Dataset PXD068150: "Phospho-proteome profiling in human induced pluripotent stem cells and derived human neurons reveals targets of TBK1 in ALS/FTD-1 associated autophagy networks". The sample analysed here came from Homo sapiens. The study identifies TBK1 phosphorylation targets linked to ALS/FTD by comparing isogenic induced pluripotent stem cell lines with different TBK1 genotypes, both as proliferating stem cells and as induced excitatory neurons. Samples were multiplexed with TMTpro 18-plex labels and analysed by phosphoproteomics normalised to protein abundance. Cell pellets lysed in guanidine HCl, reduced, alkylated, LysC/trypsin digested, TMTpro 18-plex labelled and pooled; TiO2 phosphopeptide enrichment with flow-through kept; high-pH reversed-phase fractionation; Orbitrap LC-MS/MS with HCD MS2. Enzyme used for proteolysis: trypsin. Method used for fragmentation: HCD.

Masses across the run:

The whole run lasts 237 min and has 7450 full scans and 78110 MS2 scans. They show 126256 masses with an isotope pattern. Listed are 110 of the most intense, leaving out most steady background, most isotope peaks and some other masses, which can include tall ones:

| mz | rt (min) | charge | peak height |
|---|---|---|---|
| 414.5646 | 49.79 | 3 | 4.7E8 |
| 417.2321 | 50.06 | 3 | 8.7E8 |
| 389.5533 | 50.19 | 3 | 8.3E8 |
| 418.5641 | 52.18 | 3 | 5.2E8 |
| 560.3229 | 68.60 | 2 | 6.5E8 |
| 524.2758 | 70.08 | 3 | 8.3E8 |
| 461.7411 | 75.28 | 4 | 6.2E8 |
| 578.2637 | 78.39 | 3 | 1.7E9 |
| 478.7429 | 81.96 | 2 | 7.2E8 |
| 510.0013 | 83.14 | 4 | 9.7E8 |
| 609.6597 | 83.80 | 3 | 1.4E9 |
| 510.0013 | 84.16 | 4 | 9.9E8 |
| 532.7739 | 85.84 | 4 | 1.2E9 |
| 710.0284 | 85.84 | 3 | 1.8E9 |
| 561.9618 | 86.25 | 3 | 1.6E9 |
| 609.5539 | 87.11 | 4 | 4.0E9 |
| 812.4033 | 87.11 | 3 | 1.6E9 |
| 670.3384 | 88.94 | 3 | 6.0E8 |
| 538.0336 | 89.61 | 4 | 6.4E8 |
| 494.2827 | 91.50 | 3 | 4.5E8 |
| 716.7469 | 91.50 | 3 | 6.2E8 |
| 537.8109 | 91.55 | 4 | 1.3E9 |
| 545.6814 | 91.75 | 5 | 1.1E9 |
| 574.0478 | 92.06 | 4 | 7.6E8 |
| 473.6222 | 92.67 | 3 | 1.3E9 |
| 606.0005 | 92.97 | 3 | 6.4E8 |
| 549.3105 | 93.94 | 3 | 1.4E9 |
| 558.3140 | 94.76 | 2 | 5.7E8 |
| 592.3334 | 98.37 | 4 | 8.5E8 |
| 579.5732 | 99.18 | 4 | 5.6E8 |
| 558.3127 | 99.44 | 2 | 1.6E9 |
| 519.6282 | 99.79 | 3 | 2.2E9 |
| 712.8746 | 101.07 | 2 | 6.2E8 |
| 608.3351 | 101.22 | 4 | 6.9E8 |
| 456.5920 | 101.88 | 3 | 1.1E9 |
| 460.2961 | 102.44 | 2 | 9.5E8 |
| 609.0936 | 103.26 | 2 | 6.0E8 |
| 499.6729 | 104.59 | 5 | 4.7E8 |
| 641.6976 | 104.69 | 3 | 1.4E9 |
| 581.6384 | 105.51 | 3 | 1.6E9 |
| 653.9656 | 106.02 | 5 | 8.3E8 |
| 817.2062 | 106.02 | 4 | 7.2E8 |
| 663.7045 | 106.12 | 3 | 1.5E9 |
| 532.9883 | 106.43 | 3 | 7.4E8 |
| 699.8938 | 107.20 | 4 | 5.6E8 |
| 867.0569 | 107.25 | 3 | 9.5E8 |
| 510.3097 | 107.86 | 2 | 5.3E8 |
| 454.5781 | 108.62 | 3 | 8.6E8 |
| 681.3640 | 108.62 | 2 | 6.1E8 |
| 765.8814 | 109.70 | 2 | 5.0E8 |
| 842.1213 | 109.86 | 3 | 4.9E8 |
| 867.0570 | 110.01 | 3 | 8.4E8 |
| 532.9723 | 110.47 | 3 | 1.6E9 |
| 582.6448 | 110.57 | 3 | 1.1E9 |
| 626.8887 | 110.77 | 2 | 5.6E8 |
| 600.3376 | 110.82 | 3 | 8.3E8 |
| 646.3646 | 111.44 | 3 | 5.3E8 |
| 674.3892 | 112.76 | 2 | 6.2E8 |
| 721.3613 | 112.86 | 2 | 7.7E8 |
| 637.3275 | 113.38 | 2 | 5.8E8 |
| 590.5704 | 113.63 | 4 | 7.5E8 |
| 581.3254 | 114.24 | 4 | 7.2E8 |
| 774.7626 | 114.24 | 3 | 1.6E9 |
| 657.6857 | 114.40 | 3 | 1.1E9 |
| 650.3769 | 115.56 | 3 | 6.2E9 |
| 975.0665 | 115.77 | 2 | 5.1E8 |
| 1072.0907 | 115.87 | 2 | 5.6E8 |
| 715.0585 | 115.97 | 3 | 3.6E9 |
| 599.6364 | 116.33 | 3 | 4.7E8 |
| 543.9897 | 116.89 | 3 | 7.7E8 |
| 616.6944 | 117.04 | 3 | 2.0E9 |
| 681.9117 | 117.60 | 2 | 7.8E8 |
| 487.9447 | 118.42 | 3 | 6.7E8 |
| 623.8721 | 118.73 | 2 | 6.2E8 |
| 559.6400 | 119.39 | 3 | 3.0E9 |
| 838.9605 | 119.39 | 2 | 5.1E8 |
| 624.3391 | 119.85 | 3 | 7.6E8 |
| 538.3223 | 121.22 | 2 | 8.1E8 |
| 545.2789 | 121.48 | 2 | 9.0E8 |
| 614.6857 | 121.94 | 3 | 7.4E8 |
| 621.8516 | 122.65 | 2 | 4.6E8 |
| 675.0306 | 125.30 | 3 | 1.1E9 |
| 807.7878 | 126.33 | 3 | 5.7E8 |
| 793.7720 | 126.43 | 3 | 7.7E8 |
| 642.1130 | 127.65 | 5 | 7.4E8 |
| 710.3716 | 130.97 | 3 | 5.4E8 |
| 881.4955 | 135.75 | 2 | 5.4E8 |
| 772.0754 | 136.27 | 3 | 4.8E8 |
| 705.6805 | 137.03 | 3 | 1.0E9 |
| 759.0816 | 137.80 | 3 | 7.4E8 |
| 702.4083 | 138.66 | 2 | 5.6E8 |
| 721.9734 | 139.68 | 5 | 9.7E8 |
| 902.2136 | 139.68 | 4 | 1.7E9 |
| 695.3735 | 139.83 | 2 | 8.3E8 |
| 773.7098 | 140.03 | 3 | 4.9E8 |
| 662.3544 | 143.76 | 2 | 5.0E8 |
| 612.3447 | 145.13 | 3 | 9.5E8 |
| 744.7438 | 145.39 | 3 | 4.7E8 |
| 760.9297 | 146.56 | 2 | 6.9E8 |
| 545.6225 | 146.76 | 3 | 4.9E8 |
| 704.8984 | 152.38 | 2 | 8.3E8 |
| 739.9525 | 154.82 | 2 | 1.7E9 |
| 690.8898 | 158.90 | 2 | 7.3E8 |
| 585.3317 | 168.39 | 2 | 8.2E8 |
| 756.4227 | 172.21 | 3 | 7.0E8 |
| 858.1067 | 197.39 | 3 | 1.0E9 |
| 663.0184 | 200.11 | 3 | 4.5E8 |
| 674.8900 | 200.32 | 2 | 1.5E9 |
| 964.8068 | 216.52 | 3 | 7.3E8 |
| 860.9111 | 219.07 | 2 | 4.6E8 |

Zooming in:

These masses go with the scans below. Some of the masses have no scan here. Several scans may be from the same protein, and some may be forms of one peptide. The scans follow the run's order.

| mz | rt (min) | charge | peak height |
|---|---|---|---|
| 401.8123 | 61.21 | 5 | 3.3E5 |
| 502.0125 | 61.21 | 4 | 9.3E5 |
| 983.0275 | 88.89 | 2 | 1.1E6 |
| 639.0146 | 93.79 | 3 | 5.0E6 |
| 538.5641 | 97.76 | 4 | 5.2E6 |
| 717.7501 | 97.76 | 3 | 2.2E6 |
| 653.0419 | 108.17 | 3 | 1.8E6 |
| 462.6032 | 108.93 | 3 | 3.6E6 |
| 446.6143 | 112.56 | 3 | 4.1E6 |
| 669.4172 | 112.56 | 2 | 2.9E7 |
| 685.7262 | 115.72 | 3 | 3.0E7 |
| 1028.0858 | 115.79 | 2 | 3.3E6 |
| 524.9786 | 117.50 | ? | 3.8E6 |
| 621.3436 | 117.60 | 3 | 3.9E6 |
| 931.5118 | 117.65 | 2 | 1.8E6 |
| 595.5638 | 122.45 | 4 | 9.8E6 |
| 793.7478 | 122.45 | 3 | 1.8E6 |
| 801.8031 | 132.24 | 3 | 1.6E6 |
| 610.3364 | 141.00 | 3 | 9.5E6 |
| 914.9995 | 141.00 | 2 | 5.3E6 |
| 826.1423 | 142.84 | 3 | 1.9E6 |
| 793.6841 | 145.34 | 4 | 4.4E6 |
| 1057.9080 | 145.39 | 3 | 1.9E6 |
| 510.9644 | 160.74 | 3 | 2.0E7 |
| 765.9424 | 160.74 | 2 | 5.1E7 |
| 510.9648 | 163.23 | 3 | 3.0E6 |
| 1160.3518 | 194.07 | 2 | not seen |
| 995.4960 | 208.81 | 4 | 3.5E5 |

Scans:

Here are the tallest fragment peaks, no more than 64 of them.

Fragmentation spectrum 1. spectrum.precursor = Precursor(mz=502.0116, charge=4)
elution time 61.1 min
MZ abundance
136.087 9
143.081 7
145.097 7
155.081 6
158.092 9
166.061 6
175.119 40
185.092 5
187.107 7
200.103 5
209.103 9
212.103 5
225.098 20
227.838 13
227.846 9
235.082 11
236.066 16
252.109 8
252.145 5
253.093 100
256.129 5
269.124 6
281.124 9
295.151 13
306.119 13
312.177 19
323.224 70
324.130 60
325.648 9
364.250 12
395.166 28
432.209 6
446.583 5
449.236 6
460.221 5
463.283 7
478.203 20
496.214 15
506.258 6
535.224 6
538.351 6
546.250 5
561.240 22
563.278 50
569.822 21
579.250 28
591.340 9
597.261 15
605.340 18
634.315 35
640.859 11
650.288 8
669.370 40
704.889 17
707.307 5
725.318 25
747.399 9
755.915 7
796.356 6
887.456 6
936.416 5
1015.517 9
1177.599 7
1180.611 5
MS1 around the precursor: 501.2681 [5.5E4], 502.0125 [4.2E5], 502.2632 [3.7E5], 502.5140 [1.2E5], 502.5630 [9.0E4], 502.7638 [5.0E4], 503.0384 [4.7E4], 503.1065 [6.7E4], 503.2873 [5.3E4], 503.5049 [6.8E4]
Putative IDs: {"[TMTpro]-DHAATTAGAASLAGGHHR": "90%"}
Fragment annotation: y5 563.28, y1 175.12, y6 634.32, y2 312.18, y2-NH3 295.15, y11-H2O 1015.52, y1-NH3 158.09, y7 747.40, int GGH 252.11, y9-H2O 887.46, y4 506.26, y3 449.24, y3-NH3 432.21, y5-NH3 546.25, int AGA 200.10

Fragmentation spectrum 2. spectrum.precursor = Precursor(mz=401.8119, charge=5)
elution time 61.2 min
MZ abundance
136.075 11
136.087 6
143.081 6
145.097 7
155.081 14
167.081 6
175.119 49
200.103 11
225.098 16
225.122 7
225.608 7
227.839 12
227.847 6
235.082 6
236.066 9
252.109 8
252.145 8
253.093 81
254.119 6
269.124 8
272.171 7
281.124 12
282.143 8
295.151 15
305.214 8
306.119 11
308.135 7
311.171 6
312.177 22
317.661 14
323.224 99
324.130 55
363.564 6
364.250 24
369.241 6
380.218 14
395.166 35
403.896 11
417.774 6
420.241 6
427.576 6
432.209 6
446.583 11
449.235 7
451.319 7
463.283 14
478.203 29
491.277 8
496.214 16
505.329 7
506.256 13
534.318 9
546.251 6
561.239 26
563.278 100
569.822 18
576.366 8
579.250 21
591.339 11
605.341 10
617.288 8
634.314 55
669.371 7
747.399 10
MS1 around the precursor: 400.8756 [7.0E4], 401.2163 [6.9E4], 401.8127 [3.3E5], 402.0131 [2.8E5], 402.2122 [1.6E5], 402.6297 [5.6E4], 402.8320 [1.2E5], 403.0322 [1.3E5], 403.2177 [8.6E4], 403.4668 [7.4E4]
Same neutral mass as scan 1, in a different charge state and at about the same time. Shared peaks include scan 1's y1, y2, y3, y4, y5, y6 and y7.
Putative IDs: {"[TMTpro]-DHAATTAGAASLAGGHHR": "90%"}
Fragment annotation: y5 563.28, y6 634.31, y1 175.12, y2 312.18, y2-NH3 295.15, y6 2+ 317.66, y4 506.26, int AGA 200.10, y7 747.40, y5 2+ 282.14, y6-NH3 617.29, int GGH 252.11, tag ion 305.21, y3 2+ 225.12, y3 449.24, b1 420.24, y3-NH3 432.21, y5-NH3 546.25

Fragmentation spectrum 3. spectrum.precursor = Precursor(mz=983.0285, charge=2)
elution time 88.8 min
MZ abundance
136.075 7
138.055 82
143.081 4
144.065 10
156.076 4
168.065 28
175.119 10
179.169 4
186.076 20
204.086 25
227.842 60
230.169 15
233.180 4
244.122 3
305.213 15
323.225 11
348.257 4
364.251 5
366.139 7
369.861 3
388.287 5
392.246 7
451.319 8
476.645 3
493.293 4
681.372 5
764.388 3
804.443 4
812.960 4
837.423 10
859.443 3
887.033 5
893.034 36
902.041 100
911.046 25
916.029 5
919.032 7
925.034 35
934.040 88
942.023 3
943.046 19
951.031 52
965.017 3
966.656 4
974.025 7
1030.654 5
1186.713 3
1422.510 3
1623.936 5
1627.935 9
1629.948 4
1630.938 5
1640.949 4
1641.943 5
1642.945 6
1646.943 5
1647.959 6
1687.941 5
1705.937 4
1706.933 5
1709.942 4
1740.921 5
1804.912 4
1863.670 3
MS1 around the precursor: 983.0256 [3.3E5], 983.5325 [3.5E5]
Putative IDs: {"[TMTpro]-STSTSS[Phospho]M[Oxidation]K[TMTpro]K[TMTpro]": "50%", "[TMTpro]-STSTS[Phospho]SM[Oxidation]K[TMTpro]K[TMTpro]": "40%"}
Positional isomers that this scan does not fully resolve.
Fragment annotation under the best match: precursor-H3PO4 2+ 934.04, precursor-CH4SO 2+ 951.03, tag ion 305.21, b6-H3PO4 837.42, y1 451.32, b1 392.25, precursor-H2O 2+ 974.03, a1 364.25, y3 1030.65, b4 681.37, y3-CH4SO 966.66, b2 493.29, y5-H3PO4 1186.71

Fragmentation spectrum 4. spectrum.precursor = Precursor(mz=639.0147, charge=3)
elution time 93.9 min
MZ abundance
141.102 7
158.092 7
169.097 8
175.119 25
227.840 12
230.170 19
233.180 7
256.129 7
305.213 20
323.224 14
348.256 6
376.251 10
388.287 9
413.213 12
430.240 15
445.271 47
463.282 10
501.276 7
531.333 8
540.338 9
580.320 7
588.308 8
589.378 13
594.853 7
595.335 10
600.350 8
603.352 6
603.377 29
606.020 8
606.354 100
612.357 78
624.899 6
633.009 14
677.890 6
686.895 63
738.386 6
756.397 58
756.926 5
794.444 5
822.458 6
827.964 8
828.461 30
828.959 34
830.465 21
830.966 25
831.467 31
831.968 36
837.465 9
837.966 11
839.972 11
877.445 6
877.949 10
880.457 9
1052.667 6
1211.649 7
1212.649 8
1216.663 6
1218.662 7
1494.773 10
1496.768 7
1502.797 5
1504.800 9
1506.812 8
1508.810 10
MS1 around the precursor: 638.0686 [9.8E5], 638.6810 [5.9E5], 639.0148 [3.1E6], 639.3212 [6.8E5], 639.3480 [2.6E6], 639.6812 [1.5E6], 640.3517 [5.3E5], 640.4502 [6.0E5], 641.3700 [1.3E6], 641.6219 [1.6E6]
Putative IDs: {"[TMTpro]-AS[Phospho]PSK[TMTpro]PASAPASR": "85%", "[TMTpro]-ASPS[Phospho]K[TMTpro]PASAPASR": "15%"}
Positional isomers that this scan does not fully resolve.
Fragment annotation under the best match: precursor-H3PO4 3+ 606.35, y11 2+ 686.90, y8 756.40, b2-H3PO4 445.27, y1 175.12, tag ion 305.21, y4 430.24, precursor-H2O 3+ 633.01, y4-NH3 413.21, b1 376.25, b5-H3PO4 2+ 531.33, y6 588.31, y5 501.28, b5 2+ 580.32, y9 2+ 594.85, int PAS 256.13, y1-NH3 158.09, y11-H2O 2+ 677.89, a1 348.26, y8-H2O 738.39

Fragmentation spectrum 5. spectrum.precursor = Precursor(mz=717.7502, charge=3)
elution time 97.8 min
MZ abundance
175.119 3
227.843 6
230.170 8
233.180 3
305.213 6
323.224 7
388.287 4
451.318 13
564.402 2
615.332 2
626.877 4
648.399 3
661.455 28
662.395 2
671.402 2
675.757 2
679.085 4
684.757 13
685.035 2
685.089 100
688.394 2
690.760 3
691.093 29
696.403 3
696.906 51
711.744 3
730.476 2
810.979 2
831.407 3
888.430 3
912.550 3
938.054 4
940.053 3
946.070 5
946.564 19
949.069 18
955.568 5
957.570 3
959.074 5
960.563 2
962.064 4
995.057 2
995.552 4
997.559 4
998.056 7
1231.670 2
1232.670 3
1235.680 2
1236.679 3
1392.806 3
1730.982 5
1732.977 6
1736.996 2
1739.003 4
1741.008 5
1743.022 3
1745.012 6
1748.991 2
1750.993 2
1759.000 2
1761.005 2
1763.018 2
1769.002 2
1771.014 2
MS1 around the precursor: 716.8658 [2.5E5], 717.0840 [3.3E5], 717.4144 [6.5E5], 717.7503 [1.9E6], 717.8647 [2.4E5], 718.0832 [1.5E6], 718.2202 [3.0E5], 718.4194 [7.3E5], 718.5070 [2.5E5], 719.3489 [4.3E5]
Putative IDs: {"[TMTpro]-K[TMTpro]ETERAS[Phospho]PIK[TMTpro]": "99%"}
Fragment annotation: precursor-H3PO4 3+ 685.09, b7-H3PO4 2+ 696.91, y3 661.46, y1 451.32, tag ion 305.21, b5 2+ 626.88, precursor-H2O 3+ 711.74, b7-H3PO4 1392.81, y2 564.40, b6 2+ 662.40, y4-H3PO4 730.48

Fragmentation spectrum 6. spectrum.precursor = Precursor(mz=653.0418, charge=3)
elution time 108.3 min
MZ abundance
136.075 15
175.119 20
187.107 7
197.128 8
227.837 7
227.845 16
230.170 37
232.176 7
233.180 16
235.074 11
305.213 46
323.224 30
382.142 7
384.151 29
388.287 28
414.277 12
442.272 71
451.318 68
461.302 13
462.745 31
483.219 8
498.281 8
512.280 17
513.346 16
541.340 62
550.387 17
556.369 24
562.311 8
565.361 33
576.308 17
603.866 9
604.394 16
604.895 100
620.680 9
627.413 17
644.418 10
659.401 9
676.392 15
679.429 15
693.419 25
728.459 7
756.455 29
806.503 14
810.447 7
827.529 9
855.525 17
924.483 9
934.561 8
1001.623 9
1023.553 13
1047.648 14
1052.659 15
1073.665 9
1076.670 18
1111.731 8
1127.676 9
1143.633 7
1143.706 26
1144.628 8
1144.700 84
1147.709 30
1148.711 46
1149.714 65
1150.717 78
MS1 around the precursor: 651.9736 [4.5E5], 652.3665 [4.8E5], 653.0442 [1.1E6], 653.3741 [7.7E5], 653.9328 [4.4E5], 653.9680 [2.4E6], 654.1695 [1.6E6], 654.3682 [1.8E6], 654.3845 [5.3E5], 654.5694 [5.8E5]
Putative IDs: {"[TMTpro]-HVPGGGN[Deamidated]VQIQNK[TMTpro]": "65%"}
Fragment annotation: b1 442.27, y1 451.32, b2 541.34, tag ion 305.21, y2 565.36, b7 2+ 462.75, int PGGGN[Deamidated] 384.15, y3 693.42, b8 2+ 512.28, b9 2+ 576.31, a2 513.35, y3-NH3 676.39, y4 806.50, b8 1023.55, a1 414.28, b7 924.48, y5 934.56, int PGGGN[Deamidated]V 483.22

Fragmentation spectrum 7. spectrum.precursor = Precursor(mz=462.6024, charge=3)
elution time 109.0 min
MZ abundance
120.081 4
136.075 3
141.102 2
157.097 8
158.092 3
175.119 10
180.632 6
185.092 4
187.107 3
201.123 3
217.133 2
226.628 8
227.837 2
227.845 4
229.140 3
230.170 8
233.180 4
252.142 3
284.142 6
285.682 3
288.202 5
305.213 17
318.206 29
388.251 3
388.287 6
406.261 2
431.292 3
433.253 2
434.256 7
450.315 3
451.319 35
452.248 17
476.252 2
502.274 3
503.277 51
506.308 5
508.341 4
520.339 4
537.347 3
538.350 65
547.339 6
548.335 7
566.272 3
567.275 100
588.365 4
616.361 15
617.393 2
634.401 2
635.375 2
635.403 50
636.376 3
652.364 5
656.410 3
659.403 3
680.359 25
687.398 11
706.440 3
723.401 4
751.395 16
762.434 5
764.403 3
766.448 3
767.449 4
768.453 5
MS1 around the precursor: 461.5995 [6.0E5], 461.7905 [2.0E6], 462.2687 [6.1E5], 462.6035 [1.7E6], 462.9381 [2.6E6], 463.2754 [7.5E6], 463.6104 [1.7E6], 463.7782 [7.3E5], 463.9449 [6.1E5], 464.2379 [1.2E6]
Putative IDs: {"[TMTpro]-M[Oxidation]DLAPSK[TMTpro]": "99%"}
Fragment annotation: b2 567.28, y2 538.35, b2-CH4SO 503.28, y3 635.40, y1 451.32, y3 2+ 318.21, b3 680.36, tag ion 305.21, b1 452.25, b4 751.40, b3-CH4SO 616.36, b4-CH4SO 687.40, int PS-CO 157.10, a3 652.36, int PS 185.09, a4 723.40, y2-H2O 520.34, y4 706.44, y3-H2O 617.39

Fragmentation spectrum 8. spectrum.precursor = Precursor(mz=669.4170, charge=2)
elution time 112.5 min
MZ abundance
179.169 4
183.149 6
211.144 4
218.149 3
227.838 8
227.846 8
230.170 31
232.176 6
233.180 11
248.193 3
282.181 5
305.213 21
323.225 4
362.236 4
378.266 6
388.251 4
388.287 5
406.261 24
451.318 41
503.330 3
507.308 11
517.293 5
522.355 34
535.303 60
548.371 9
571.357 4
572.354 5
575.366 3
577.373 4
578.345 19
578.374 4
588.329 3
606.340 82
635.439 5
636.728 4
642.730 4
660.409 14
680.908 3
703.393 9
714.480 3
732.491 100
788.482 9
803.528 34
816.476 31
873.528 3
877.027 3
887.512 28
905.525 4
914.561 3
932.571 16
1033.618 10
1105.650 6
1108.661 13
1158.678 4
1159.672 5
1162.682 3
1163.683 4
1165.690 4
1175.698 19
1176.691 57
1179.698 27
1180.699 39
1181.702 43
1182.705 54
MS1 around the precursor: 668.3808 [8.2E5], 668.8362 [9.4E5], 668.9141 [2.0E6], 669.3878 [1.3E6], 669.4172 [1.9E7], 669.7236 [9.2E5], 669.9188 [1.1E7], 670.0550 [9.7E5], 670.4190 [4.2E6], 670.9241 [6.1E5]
Putative IDs: {"[TMTpro]-TEAPLAK[TMTpro]": "99%"}
Fragment annotation: y4 732.49, b3 606.34, b2 535.30, y1 451.32, y2 522.36, y5 803.53, b5 816.48, b6 887.51, b1 406.26, tag ion 305.21, a3 578.35, y6 932.57, precursor-H2O 2+ 660.41, a2 507.31, a5 788.48, b4 703.39, int PL-CO 183.15, a1 378.27, y3 635.44, int APL 282.18, b2-H2O 517.29, int PL 211.14, y6-H2O 914.56, y4-H2O 714.48, b3-H2O 588.33

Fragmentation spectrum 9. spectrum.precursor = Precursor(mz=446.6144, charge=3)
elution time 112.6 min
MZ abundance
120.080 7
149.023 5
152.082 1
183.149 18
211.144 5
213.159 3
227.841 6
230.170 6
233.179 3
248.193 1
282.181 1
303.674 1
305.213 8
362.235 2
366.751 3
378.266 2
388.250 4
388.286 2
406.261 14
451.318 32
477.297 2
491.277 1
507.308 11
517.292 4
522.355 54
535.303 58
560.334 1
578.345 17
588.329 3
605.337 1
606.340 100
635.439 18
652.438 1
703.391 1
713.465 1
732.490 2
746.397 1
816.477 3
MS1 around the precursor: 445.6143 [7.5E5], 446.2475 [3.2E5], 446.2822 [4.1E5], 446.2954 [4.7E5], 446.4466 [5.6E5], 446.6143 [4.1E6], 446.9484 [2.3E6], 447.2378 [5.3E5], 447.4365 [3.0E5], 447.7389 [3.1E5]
Same neutral mass as scan 8, at another charge and at about the same time. The peaks in common include scan 8's b2, b3, b4, b5, y1, y2, y3 and y4.
Putative IDs: {"[TMTpro]-TEAPLAK[TMTpro]": "99%"}
Fragment annotation: b3 606.34, b2 535.30, y2 522.36, y1 451.32, y3 635.44, int PL-CO 183.15, a3 578.35, b1 406.26, a2 507.31, tag ion 305.21, int PL 211.14, b2-H2O 517.29, b5 816.48, b3-H2O 588.33, y4 2+ 366.75, y4 732.49, a1 378.27, int APL 282.18, b4 703.39

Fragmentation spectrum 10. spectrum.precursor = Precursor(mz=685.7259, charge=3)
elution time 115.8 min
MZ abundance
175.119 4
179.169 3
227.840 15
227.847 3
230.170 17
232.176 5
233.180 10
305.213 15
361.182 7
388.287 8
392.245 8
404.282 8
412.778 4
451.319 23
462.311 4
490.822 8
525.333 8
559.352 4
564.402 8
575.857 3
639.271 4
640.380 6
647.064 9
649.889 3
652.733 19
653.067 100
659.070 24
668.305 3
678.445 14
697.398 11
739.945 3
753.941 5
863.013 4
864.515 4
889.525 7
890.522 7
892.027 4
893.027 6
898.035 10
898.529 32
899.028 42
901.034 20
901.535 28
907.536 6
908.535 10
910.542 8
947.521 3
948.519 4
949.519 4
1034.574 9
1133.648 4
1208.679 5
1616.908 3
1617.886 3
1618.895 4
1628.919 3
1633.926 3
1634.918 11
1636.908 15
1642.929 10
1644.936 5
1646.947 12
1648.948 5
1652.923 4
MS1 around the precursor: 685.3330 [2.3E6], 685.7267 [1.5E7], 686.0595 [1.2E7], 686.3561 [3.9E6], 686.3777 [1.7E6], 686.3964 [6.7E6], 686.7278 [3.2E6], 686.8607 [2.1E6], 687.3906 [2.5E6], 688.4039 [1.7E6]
Putative IDs: {"[TMTpro]-SK[TMTpro]VGS[Phospho]TENIK[TMTpro]": "98%"}
Fragment annotation: precursor-H3PO4 3+ 653.07, y1 451.32, tag ion 305.21, y3 678.45, b8-H3PO4 2+ 697.40, y5 908.54, y7-H3PO4 1034.57, b1 392.25, b4 2+ 490.82, y2 564.40, b5-H3PO4 2+ 525.33, y5-H2O 890.52, b7-H3PO4 2+ 640.38, b9-H3PO4 2+ 753.94, y8-H3PO4 1133.65, b2 2+ 412.78, b3 2+ 462.31, b6-H3PO4 2+ 575.86

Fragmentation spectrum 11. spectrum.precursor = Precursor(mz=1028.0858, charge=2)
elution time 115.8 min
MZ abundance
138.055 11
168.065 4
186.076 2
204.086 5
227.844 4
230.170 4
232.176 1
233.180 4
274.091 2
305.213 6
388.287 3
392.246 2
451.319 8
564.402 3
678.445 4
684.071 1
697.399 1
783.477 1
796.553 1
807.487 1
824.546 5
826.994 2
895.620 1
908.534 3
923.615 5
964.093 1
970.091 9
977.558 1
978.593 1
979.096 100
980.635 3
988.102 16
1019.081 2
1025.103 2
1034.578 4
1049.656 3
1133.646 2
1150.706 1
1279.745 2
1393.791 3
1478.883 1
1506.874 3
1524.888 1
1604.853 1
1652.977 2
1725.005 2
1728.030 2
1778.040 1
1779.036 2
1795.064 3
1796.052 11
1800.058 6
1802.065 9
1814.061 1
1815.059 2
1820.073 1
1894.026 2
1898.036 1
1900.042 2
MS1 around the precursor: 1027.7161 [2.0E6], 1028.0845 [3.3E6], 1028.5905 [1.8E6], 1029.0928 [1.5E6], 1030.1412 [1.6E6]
The same neutral mass as scan 10, in a different charge state and at about the same time. Shared peaks include scan 10's b1, y1, y2, y3 and y5.
Putative IDs: {"[TMTpro]-SK[TMTpro]VGS[Phospho]TENIK[TMTpro]": "98%"}
Fragment annotation: precursor-H3PO4 2+ 979.10, y1 451.32, tag ion 305.21, b2 824.55, b3 923.62, y3 678.45, y7-H3PO4 1034.58, b5-H3PO4 1049.66, b9-H3PO4 1506.87, b8-H3PO4 1393.79, y5 908.53, b4 980.64, y2 564.40, b1 392.25, precursor-H2O 2+ 1019.08, y8-H3PO4 1133.65, b7-H3PO4 1279.75, b9 1604.85, a3 895.62, a2 796.55, b6-H3PO4 1150.71, y6-H3PO4 977.56, y4 807.49, y9-H3PO4 2+ 783.48, b8-H3PO4 2+ 697.40

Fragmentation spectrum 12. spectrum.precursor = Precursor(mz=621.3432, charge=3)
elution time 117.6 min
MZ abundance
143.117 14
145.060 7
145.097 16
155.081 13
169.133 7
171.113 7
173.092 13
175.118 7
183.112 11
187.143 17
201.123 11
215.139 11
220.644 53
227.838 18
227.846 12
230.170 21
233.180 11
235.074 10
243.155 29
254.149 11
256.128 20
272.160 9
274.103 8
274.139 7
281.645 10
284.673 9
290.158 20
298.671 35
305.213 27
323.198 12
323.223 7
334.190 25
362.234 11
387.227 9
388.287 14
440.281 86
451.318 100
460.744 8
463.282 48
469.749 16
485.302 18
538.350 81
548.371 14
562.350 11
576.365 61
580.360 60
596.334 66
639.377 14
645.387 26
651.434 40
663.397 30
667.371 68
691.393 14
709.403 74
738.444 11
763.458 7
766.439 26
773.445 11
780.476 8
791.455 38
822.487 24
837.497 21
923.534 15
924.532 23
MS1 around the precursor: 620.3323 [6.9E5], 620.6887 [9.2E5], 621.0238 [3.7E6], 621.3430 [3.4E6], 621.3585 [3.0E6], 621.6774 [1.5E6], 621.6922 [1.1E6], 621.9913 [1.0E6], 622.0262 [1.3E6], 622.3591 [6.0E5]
Putative IDs: {"[TMTpro]-GTLSQM[Oxidation]SGELSK[TMTpro]": "99%"}
Fragment annotation: y1 451.32, y2 538.35, b3 576.37, b2 463.28, y3 651.43, b5 791.46, b4 663.40, tag ion 305.21, b4-H2O 645.39, y6 924.53, y5 837.50, a3 548.37, b5-H2O 773.45, b1 362.23, y4 780.48, int SGE 274.10, a5 763.46

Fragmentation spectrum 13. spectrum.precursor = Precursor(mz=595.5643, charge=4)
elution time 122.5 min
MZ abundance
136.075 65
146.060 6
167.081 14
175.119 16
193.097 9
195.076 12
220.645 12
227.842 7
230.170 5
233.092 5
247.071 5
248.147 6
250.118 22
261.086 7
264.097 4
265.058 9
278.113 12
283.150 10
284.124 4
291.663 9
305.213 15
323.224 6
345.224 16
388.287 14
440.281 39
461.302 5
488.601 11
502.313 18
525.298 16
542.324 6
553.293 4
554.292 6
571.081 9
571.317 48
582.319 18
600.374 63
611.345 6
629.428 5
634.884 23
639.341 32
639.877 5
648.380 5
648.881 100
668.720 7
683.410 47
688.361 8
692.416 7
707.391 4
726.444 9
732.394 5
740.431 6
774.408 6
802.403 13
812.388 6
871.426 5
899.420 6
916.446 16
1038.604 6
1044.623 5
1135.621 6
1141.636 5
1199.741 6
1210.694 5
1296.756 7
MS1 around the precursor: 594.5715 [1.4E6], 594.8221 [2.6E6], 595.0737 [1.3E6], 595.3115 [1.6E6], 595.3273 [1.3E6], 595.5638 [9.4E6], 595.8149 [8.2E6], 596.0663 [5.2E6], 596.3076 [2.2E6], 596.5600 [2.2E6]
Putative IDs: {"[TMTpro]-NYGYNPS[Phospho]PVK[TMTpro]PEGLR": "99%"}
Fragment annotation: imm Y 136.08, y8 2+ 600.37, y5 571.32, y10-H3PO4 2+ 683.41, b3 639.34, y9-H3PO4 2+ 634.88, int YN-CO 250.12, y6 2+ 502.31, b2 582.32, b5 916.45, y3 345.22, y1 175.12, tag ion 305.21, b4 802.40, int YN 278.11, y10 3+ 488.60, int PS[Phospho] 265.06, b5-NH3 899.42, a4 774.41, y8 1199.74, y5-NH3 554.29, y11-H3PO4 2+ 740.43, a3 611.35, int PVK[TMTpro] 629.43, y10 2+ 732.39, int PEG 284.12

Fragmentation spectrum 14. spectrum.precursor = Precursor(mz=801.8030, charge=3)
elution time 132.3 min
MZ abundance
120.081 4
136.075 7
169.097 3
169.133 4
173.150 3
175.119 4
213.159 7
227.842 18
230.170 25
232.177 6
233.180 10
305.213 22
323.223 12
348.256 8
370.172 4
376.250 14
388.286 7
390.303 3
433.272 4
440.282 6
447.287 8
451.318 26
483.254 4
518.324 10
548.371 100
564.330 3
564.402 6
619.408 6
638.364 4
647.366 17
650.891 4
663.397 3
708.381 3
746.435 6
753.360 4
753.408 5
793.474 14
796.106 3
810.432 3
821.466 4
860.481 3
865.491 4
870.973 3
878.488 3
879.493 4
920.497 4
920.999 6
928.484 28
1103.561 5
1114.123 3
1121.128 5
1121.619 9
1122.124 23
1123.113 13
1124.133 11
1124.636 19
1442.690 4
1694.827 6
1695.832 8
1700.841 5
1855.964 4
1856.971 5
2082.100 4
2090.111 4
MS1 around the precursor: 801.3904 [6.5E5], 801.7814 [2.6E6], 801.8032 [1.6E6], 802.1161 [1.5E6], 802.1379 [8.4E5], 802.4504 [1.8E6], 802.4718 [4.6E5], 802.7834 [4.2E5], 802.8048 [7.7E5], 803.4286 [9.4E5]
Putative IDs: {"[TMTpro]-ASTSGLGIK[TMTpro]DEGDIK[TMTpro]": "90%"}
Fragment annotation: y1 451.32, tag ion 305.21, a6 793.47, b1 376.25, a1 348.26, y2 564.40, b13 2+ isotope 921.00, b13 2+ 920.50, b6 821.47, y5 865.49, b7-H2O 860.48, b3 564.33, b7 878.49, b5 708.38

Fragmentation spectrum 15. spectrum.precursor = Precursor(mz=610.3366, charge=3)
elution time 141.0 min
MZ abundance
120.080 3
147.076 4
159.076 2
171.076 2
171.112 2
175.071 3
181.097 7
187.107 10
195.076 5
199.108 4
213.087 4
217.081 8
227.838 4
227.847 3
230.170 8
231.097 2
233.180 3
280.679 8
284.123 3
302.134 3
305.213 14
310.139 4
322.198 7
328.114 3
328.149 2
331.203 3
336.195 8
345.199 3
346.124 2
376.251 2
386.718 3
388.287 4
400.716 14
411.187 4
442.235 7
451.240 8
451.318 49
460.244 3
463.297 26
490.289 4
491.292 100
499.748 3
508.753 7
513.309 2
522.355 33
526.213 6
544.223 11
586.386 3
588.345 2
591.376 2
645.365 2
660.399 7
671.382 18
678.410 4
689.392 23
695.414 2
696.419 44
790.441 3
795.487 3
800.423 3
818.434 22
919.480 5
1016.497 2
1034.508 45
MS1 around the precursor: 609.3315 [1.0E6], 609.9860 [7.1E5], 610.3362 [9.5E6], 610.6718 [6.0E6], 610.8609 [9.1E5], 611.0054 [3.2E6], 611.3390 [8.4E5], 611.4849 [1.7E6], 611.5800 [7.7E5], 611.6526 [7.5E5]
Putative IDs: {"[TMTpro]-WPTETDVSSAK[TMTpro]": "99%"}
Fragment annotation: b1 491.29, y1 451.32, b6 1034.51, y4 696.42, y2 522.36, a1 463.30, b3 689.39, b4 818.43, b3-H2O 671.38, tag ion 305.21, int PTETD 544.22, int VS 187.11, int TD 217.08, int PT-H2O 181.10, b5 919.48, int SS-CO 147.08, y4-H2O 678.41, int PTE-H2O 310.14, int TE-H2O 213.09, int PT 199.11, int SS 175.07, b4-H2O 800.42, y5 795.49, a4 790.44, int ETD-H2O 328.11, int DVS-H2O 284.12, int DVS 302.13, int PT-CO 171.11, int ETD 346.12, int PTE 328.15, int SA 159.08, int TE 231.10, b6-H2O 1016.50, y3-H2O 591.38, b2 588.35

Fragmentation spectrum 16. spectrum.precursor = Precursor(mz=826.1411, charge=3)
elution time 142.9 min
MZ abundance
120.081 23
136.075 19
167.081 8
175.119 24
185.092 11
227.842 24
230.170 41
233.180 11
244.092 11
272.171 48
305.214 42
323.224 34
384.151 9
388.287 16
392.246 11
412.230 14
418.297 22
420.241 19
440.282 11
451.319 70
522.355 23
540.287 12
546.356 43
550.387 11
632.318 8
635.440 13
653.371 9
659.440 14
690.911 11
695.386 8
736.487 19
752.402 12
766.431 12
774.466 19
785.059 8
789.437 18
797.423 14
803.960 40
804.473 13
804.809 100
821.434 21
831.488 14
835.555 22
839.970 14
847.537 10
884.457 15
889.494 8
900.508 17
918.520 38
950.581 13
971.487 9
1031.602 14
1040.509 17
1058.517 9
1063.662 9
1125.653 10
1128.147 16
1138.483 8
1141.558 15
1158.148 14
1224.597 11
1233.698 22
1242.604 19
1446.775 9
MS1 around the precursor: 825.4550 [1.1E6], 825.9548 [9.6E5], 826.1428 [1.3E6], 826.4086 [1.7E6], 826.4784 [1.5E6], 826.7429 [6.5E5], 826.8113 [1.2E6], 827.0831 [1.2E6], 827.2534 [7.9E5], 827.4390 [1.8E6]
Putative IDs: {"[TMTpro]-DM[Oxidation]ESPTK[TMTpro]LDVTLAK[TMTpro]": "99%"}
Fragment annotation: precursor-CH4SO 3+ 804.81, y1 451.32, tag ion 305.21, y2 522.36, y5 835.56, b9 2+ 821.43, y4 736.49, b1 420.24, y6 950.58, y3 635.44, a1 392.25, y10 2+ 847.54, y7 1063.66, b3-CH4SO 632.32

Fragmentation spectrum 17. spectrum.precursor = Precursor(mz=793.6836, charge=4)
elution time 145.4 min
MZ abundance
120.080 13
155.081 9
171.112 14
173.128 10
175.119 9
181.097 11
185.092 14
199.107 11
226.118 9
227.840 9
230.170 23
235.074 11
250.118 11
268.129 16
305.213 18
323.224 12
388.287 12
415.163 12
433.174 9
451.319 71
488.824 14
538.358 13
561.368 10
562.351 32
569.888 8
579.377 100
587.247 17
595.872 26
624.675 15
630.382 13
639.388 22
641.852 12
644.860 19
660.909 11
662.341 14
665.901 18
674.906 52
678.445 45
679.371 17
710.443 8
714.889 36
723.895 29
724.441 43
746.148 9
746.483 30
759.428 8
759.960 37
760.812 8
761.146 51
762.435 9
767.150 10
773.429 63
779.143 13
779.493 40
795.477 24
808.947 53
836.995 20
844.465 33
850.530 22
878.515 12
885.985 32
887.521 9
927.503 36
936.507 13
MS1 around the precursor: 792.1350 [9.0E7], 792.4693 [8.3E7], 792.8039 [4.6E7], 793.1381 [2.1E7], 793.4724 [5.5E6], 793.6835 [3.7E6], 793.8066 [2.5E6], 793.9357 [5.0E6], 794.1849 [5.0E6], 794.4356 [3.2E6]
Putative IDs: {"[TMTpro]-K[TMTpro]VAS[Phospho]VDSAVAATTPTSM[Oxidation]ATVQK[TMTpro]": "99%"}
Fragment annotation: y2 579.38, y1 451.32, b9 2+ 773.43, b10 2+ 808.95, b8-H3PO4 2+ 674.91, y3 678.45, b9-H3PO4 2+ 724.44, y4 779.49, b10-H3PO4 2+ 759.96, b8-H2O 2+ 714.89, b11 2+ 844.47, b12-H2O 2+ 885.99, y2-NH3 562.35, b8 2+ 723.90, b6-H3PO4 2+ 595.87, b11-H3PO4 2+ 795.48, b7-H3PO4 2+ 639.39, y5 850.53, b6 2+ 644.86, tag ion 305.21, b7-H2O 2+ 679.37, int VA 171.11, b4-H3PO4 2+ 488.82, b5-H3PO4 2+ 538.36, b13-H2O 2+ 936.51, y9 2+ 641.85, int TP 199.11, int TP-H2O 181.10, int SM[Oxidation] 235.07, y2-H2O 561.37, int PTSM[Oxidation] 433.17

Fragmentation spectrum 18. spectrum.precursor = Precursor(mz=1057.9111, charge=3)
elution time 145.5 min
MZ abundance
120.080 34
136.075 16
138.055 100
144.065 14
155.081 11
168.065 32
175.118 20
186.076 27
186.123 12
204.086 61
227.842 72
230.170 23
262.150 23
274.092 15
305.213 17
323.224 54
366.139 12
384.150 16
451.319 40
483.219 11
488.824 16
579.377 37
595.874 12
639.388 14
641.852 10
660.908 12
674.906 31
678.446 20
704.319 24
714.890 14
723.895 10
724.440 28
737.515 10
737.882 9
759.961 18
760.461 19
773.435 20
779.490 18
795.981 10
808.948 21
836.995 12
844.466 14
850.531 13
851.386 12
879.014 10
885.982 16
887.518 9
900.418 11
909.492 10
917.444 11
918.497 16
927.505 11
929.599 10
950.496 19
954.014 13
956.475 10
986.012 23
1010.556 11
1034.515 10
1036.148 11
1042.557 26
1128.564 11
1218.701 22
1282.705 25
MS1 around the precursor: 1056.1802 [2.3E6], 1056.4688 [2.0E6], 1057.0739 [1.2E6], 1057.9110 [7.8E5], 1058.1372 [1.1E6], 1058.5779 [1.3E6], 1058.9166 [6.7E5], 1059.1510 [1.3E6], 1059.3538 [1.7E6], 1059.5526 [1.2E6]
The same neutral mass as scan 17, in a different charge state and at about the same time. The peaks in common include that scan's b10 2+, b11 2+, y1, y2, y3, y4, y5 and y9 2+.
Putative IDs: {"[TMTpro]-K[TMTpro]VAS[Phospho]VDSAVAATTPTSM[Oxidation]ATVQK[TMTpro]": "98%"}
Fragment annotation: y1 451.32, y2 579.38, b8-H3PO4 2+ 674.91, b9-H3PO4 2+ 724.44, y9 1282.71, y9-CH4SO 1218.70, b10 2+ 808.95, y3 678.45, b9 2+ 773.44, b10-H3PO4 2+ isotope 760.46, b10-H3PO4 2+ 759.96, y4 779.49, tag ion 305.21, b4-H3PO4 2+ 488.82, b12-H2O 2+ 885.98, b8-H2O 2+ 714.89, b7-H3PO4 2+ 639.39, b11 2+ 844.47, y5 850.53, b6-H3PO4 2+ 595.87, b1 737.52, b8 2+ 723.90, y9 2+ 641.85

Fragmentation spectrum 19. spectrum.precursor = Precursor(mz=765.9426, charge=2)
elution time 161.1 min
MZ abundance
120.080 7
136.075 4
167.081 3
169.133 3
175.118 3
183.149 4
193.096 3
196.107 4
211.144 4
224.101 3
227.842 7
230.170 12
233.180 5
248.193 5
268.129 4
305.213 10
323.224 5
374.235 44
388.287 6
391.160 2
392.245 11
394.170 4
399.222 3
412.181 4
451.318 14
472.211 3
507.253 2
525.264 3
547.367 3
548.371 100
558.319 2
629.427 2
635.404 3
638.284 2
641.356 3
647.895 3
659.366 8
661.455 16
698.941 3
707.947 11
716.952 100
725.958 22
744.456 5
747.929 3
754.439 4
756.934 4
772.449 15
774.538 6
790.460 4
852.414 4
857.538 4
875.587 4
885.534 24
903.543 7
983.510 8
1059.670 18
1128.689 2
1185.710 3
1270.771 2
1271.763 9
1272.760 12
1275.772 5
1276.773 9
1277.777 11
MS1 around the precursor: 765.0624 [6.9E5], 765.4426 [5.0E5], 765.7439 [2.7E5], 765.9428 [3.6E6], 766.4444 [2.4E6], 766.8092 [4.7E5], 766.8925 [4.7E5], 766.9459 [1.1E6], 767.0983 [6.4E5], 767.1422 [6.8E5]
Putative IDs: {"[TMTpro]-S[Phospho]PSTLLPK[TMTpro]": "99%"}
Fragment annotation: precursor-H3PO4 2+ 716.95, y2 548.37, b6-H3PO4 885.53, y7 1059.67, y3 661.46, b5-H3PO4 772.45, y1 451.32, tag ion 305.21, b4-H3PO4 659.37, b6 983.51, y4 774.54, int LP 211.14, b5-H2O 852.41, y5 875.59, int LP-CO 183.15, precursor-H2O 2+ 756.93, b1 472.21, int PSTL 399.22, b3-H3PO4 558.32, b3-H2O 638.28

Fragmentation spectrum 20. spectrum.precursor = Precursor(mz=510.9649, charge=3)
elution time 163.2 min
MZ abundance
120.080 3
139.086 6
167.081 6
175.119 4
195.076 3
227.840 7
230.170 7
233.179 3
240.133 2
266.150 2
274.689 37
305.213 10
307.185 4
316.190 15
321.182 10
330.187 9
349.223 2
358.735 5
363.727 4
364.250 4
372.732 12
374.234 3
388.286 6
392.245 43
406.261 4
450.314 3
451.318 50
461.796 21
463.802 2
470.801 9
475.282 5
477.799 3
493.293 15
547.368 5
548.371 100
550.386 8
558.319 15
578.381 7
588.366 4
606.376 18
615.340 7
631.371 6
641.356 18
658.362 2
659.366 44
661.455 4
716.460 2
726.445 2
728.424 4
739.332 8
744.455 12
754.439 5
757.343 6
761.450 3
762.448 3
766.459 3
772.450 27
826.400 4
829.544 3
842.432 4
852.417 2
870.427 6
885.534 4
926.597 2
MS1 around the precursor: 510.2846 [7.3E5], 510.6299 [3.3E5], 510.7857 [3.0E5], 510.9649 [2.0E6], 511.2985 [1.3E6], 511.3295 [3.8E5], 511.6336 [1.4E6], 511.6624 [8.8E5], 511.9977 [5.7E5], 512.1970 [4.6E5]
The same neutral mass as scan 19, in a different charge state, but 2 min later. A modification may sit on another residue here, which would move the fragments between the two sites. The peaks in common include scan 19's y1, y2 and y3.
Putative IDs: {"[TMTpro]-SPS[Phospho]TLLPK[TMTpro]": "95%"}
Fragment annotation: y2 548.37, y1 451.32, b4-H3PO4 659.37, b1 392.25, y2 2+ 274.69, b5-H3PO4 772.45, b3-H3PO4 558.32, tag ion 305.21, b4-H2O 739.33, b4 757.34, b5 870.43, b6-H3PO4 885.53, a1 364.25, a5 842.43, y3 661.46, b5-H2O 852.42

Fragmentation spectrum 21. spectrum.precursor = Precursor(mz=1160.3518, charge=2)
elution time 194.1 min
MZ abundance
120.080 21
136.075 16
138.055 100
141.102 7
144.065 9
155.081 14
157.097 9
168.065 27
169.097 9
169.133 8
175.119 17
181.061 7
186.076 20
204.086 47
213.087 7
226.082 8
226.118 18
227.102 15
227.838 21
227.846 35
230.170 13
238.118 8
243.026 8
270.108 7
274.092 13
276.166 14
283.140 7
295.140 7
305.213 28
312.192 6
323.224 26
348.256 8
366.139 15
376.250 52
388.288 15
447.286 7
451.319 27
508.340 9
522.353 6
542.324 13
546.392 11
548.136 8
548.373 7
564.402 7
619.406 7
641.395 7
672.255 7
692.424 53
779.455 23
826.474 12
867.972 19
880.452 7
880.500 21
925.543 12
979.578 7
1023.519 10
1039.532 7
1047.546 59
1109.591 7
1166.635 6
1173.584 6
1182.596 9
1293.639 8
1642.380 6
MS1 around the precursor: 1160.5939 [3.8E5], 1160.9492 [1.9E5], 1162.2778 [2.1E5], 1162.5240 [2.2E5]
Putative IDs: unknown

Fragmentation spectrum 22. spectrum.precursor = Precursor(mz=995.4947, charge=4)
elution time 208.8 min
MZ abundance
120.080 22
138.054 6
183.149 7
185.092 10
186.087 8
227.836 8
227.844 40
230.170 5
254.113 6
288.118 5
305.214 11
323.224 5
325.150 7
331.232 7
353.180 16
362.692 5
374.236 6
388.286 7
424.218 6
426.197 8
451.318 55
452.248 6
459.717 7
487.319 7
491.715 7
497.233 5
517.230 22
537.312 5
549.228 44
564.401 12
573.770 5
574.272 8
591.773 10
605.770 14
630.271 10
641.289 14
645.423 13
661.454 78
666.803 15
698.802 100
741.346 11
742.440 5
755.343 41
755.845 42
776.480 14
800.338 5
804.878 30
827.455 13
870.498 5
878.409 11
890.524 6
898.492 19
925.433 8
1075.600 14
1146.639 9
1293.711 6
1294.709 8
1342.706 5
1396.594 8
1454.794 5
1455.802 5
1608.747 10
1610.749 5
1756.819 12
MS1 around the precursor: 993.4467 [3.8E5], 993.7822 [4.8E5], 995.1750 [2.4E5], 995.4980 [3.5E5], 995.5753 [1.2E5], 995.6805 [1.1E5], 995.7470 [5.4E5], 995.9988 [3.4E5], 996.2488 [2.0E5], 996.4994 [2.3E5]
Putative IDs: {"[TMTpro]-M[Oxidation]YHDDDLADLVFPSSATADTSIFAGQNDPLK[TMTpro]": "99%"}
Fragment annotation: b9 2+ 698.80, y3 661.45, y1 451.32, b6 2+ 549.23, b10 2+ isotope 755.85, b10 2+ 755.34, b11 2+ 804.88, imm F 120.08, y4 776.48, b8 2+ 641.29, b7 2+ 605.77, y7 1075.60, y2 564.40, tag ion 305.21, b12 2+ 878.41, int PS 185.09, b11 1608.75, y8 1146.64, int GQ 186.09, y9 isotope 1294.71, b9 1396.59, b5 2+ 491.72, y3 2+ 331.23, b1 452.25, y5 890.52, y9 1293.71, int TAD 288.12

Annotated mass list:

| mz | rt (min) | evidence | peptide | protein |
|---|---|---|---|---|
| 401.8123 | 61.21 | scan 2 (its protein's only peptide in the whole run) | [TMTpro]-DHAATTAGAASLAGGHHR | GTF2E1 (rests on one peptide) |
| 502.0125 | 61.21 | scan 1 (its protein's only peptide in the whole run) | [TMTpro]-DHAATTAGAASLAGGHHR | GTF2E1 (rests on one peptide) |
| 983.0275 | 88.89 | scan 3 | [TMTpro]-STSTSS[Phospho]M[Oxidation]K[TMTpro]K[TMTpro] (site uncertain) | MAP4 |
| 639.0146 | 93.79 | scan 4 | [TMTpro]-AS[Phospho]PSK[TMTpro]PASAPASR (site uncertain) | MAP4 |
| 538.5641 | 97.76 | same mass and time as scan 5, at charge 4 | [TMTpro]-K[TMTpro]ETERAS[Phospho]PIK[TMTpro] | MAP4 |
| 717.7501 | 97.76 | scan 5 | [TMTpro]-K[TMTpro]ETERAS[Phospho]PIK[TMTpro] | MAP4 |
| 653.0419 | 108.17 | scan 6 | [TMTpro]-HVPGGGN[Deamidated]VQIQNK[TMTpro] (uncertain) | MAP4, if the peptide is right |
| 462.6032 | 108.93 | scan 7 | [TMTpro]-M[Oxidation]DLAPSK[TMTpro] | MAP4 |
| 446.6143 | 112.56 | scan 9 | [TMTpro]-TEAPLAK[TMTpro] | MAP4 |
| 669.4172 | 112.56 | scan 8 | [TMTpro]-TEAPLAK[TMTpro] | MAP4 |
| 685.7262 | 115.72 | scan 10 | [TMTpro]-SK[TMTpro]VGS[Phospho]TENIK[TMTpro] | MAP4 |
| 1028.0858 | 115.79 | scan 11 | [TMTpro]-SK[TMTpro]VGS[Phospho]TENIK[TMTpro] | MAP4 |
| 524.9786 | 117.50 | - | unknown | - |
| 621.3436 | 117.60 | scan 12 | [TMTpro]-GTLSQM[Oxidation]SGELSK[TMTpro] | SETDB1 |
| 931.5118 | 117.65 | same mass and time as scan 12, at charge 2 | [TMTpro]-GTLSQM[Oxidation]SGELSK[TMTpro] | SETDB1 |
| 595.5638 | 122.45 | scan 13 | [TMTpro]-NYGYNPS[Phospho]PVK[TMTpro]PEGLR | SETDB1 |
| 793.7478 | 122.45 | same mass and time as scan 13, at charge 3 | [TMTpro]-NYGYNPS[Phospho]PVK[TMTpro]PEGLR | SETDB1 |
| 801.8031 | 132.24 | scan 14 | [TMTpro]-ASTSGLGIK[TMTpro]DEGDIK[TMTpro] | SETDB1 |
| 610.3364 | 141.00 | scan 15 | [TMTpro]-WPTETDVSSAK[TMTpro] | MAP4 |
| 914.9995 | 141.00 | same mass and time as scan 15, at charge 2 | [TMTpro]-WPTETDVSSAK[TMTpro] | MAP4 |
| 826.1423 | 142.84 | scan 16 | [TMTpro]-DM[Oxidation]ESPTK[TMTpro]LDVTLAK[TMTpro] | MAP4 |
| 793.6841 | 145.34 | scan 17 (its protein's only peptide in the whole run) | [TMTpro]-K[TMTpro]VAS[Phospho]VDSAVAATTPTSM[Oxidation]ATVQK[TMTpro] | CUSTOS (rests on one peptide) |
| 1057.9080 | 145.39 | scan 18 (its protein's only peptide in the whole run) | [TMTpro]-K[TMTpro]VAS[Phospho]VDSAVAATTPTSM[Oxidation]ATVQK[TMTpro] | CUSTOS (rests on one peptide) |
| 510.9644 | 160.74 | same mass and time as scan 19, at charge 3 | [TMTpro]-S[Phospho]PSTLLPK[TMTpro] | MAP4 |
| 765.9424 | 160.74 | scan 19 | [TMTpro]-S[Phospho]PSTLLPK[TMTpro] | MAP4 |
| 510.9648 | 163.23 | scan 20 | [TMTpro]-SPS[Phospho]TLLPK[TMTpro] | MAP4 |
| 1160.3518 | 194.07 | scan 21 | unknown | - |
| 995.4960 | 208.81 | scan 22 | [TMTpro]-M[Oxidation]YHDDDLADLVFPSSATADTSIFAGQNDPLK[TMTpro] | MAP4 |

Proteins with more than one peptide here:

- Scans 3, 4, 5, 7, 8, 9, 10, 11, 15, 16, 19, 20 and 22: 10 peptides of Microtubule-associated protein 4 (MAP4, P27816). These scans cover residues 143-173, 277-290, 322-332, 352-368, 554-560, 786-798, 825-832, 863-871 and 937-946 of its 1152 residues. Scan 6 may belong here too.
- Scans 12, 13 and 14: 3 peptides of Histone-lysine N-methyltransferase SETDB1 (SETDB1, Q15047). These scans cover residues 183-194, 1024-1038 and 1060-1074 of its 1291 residues.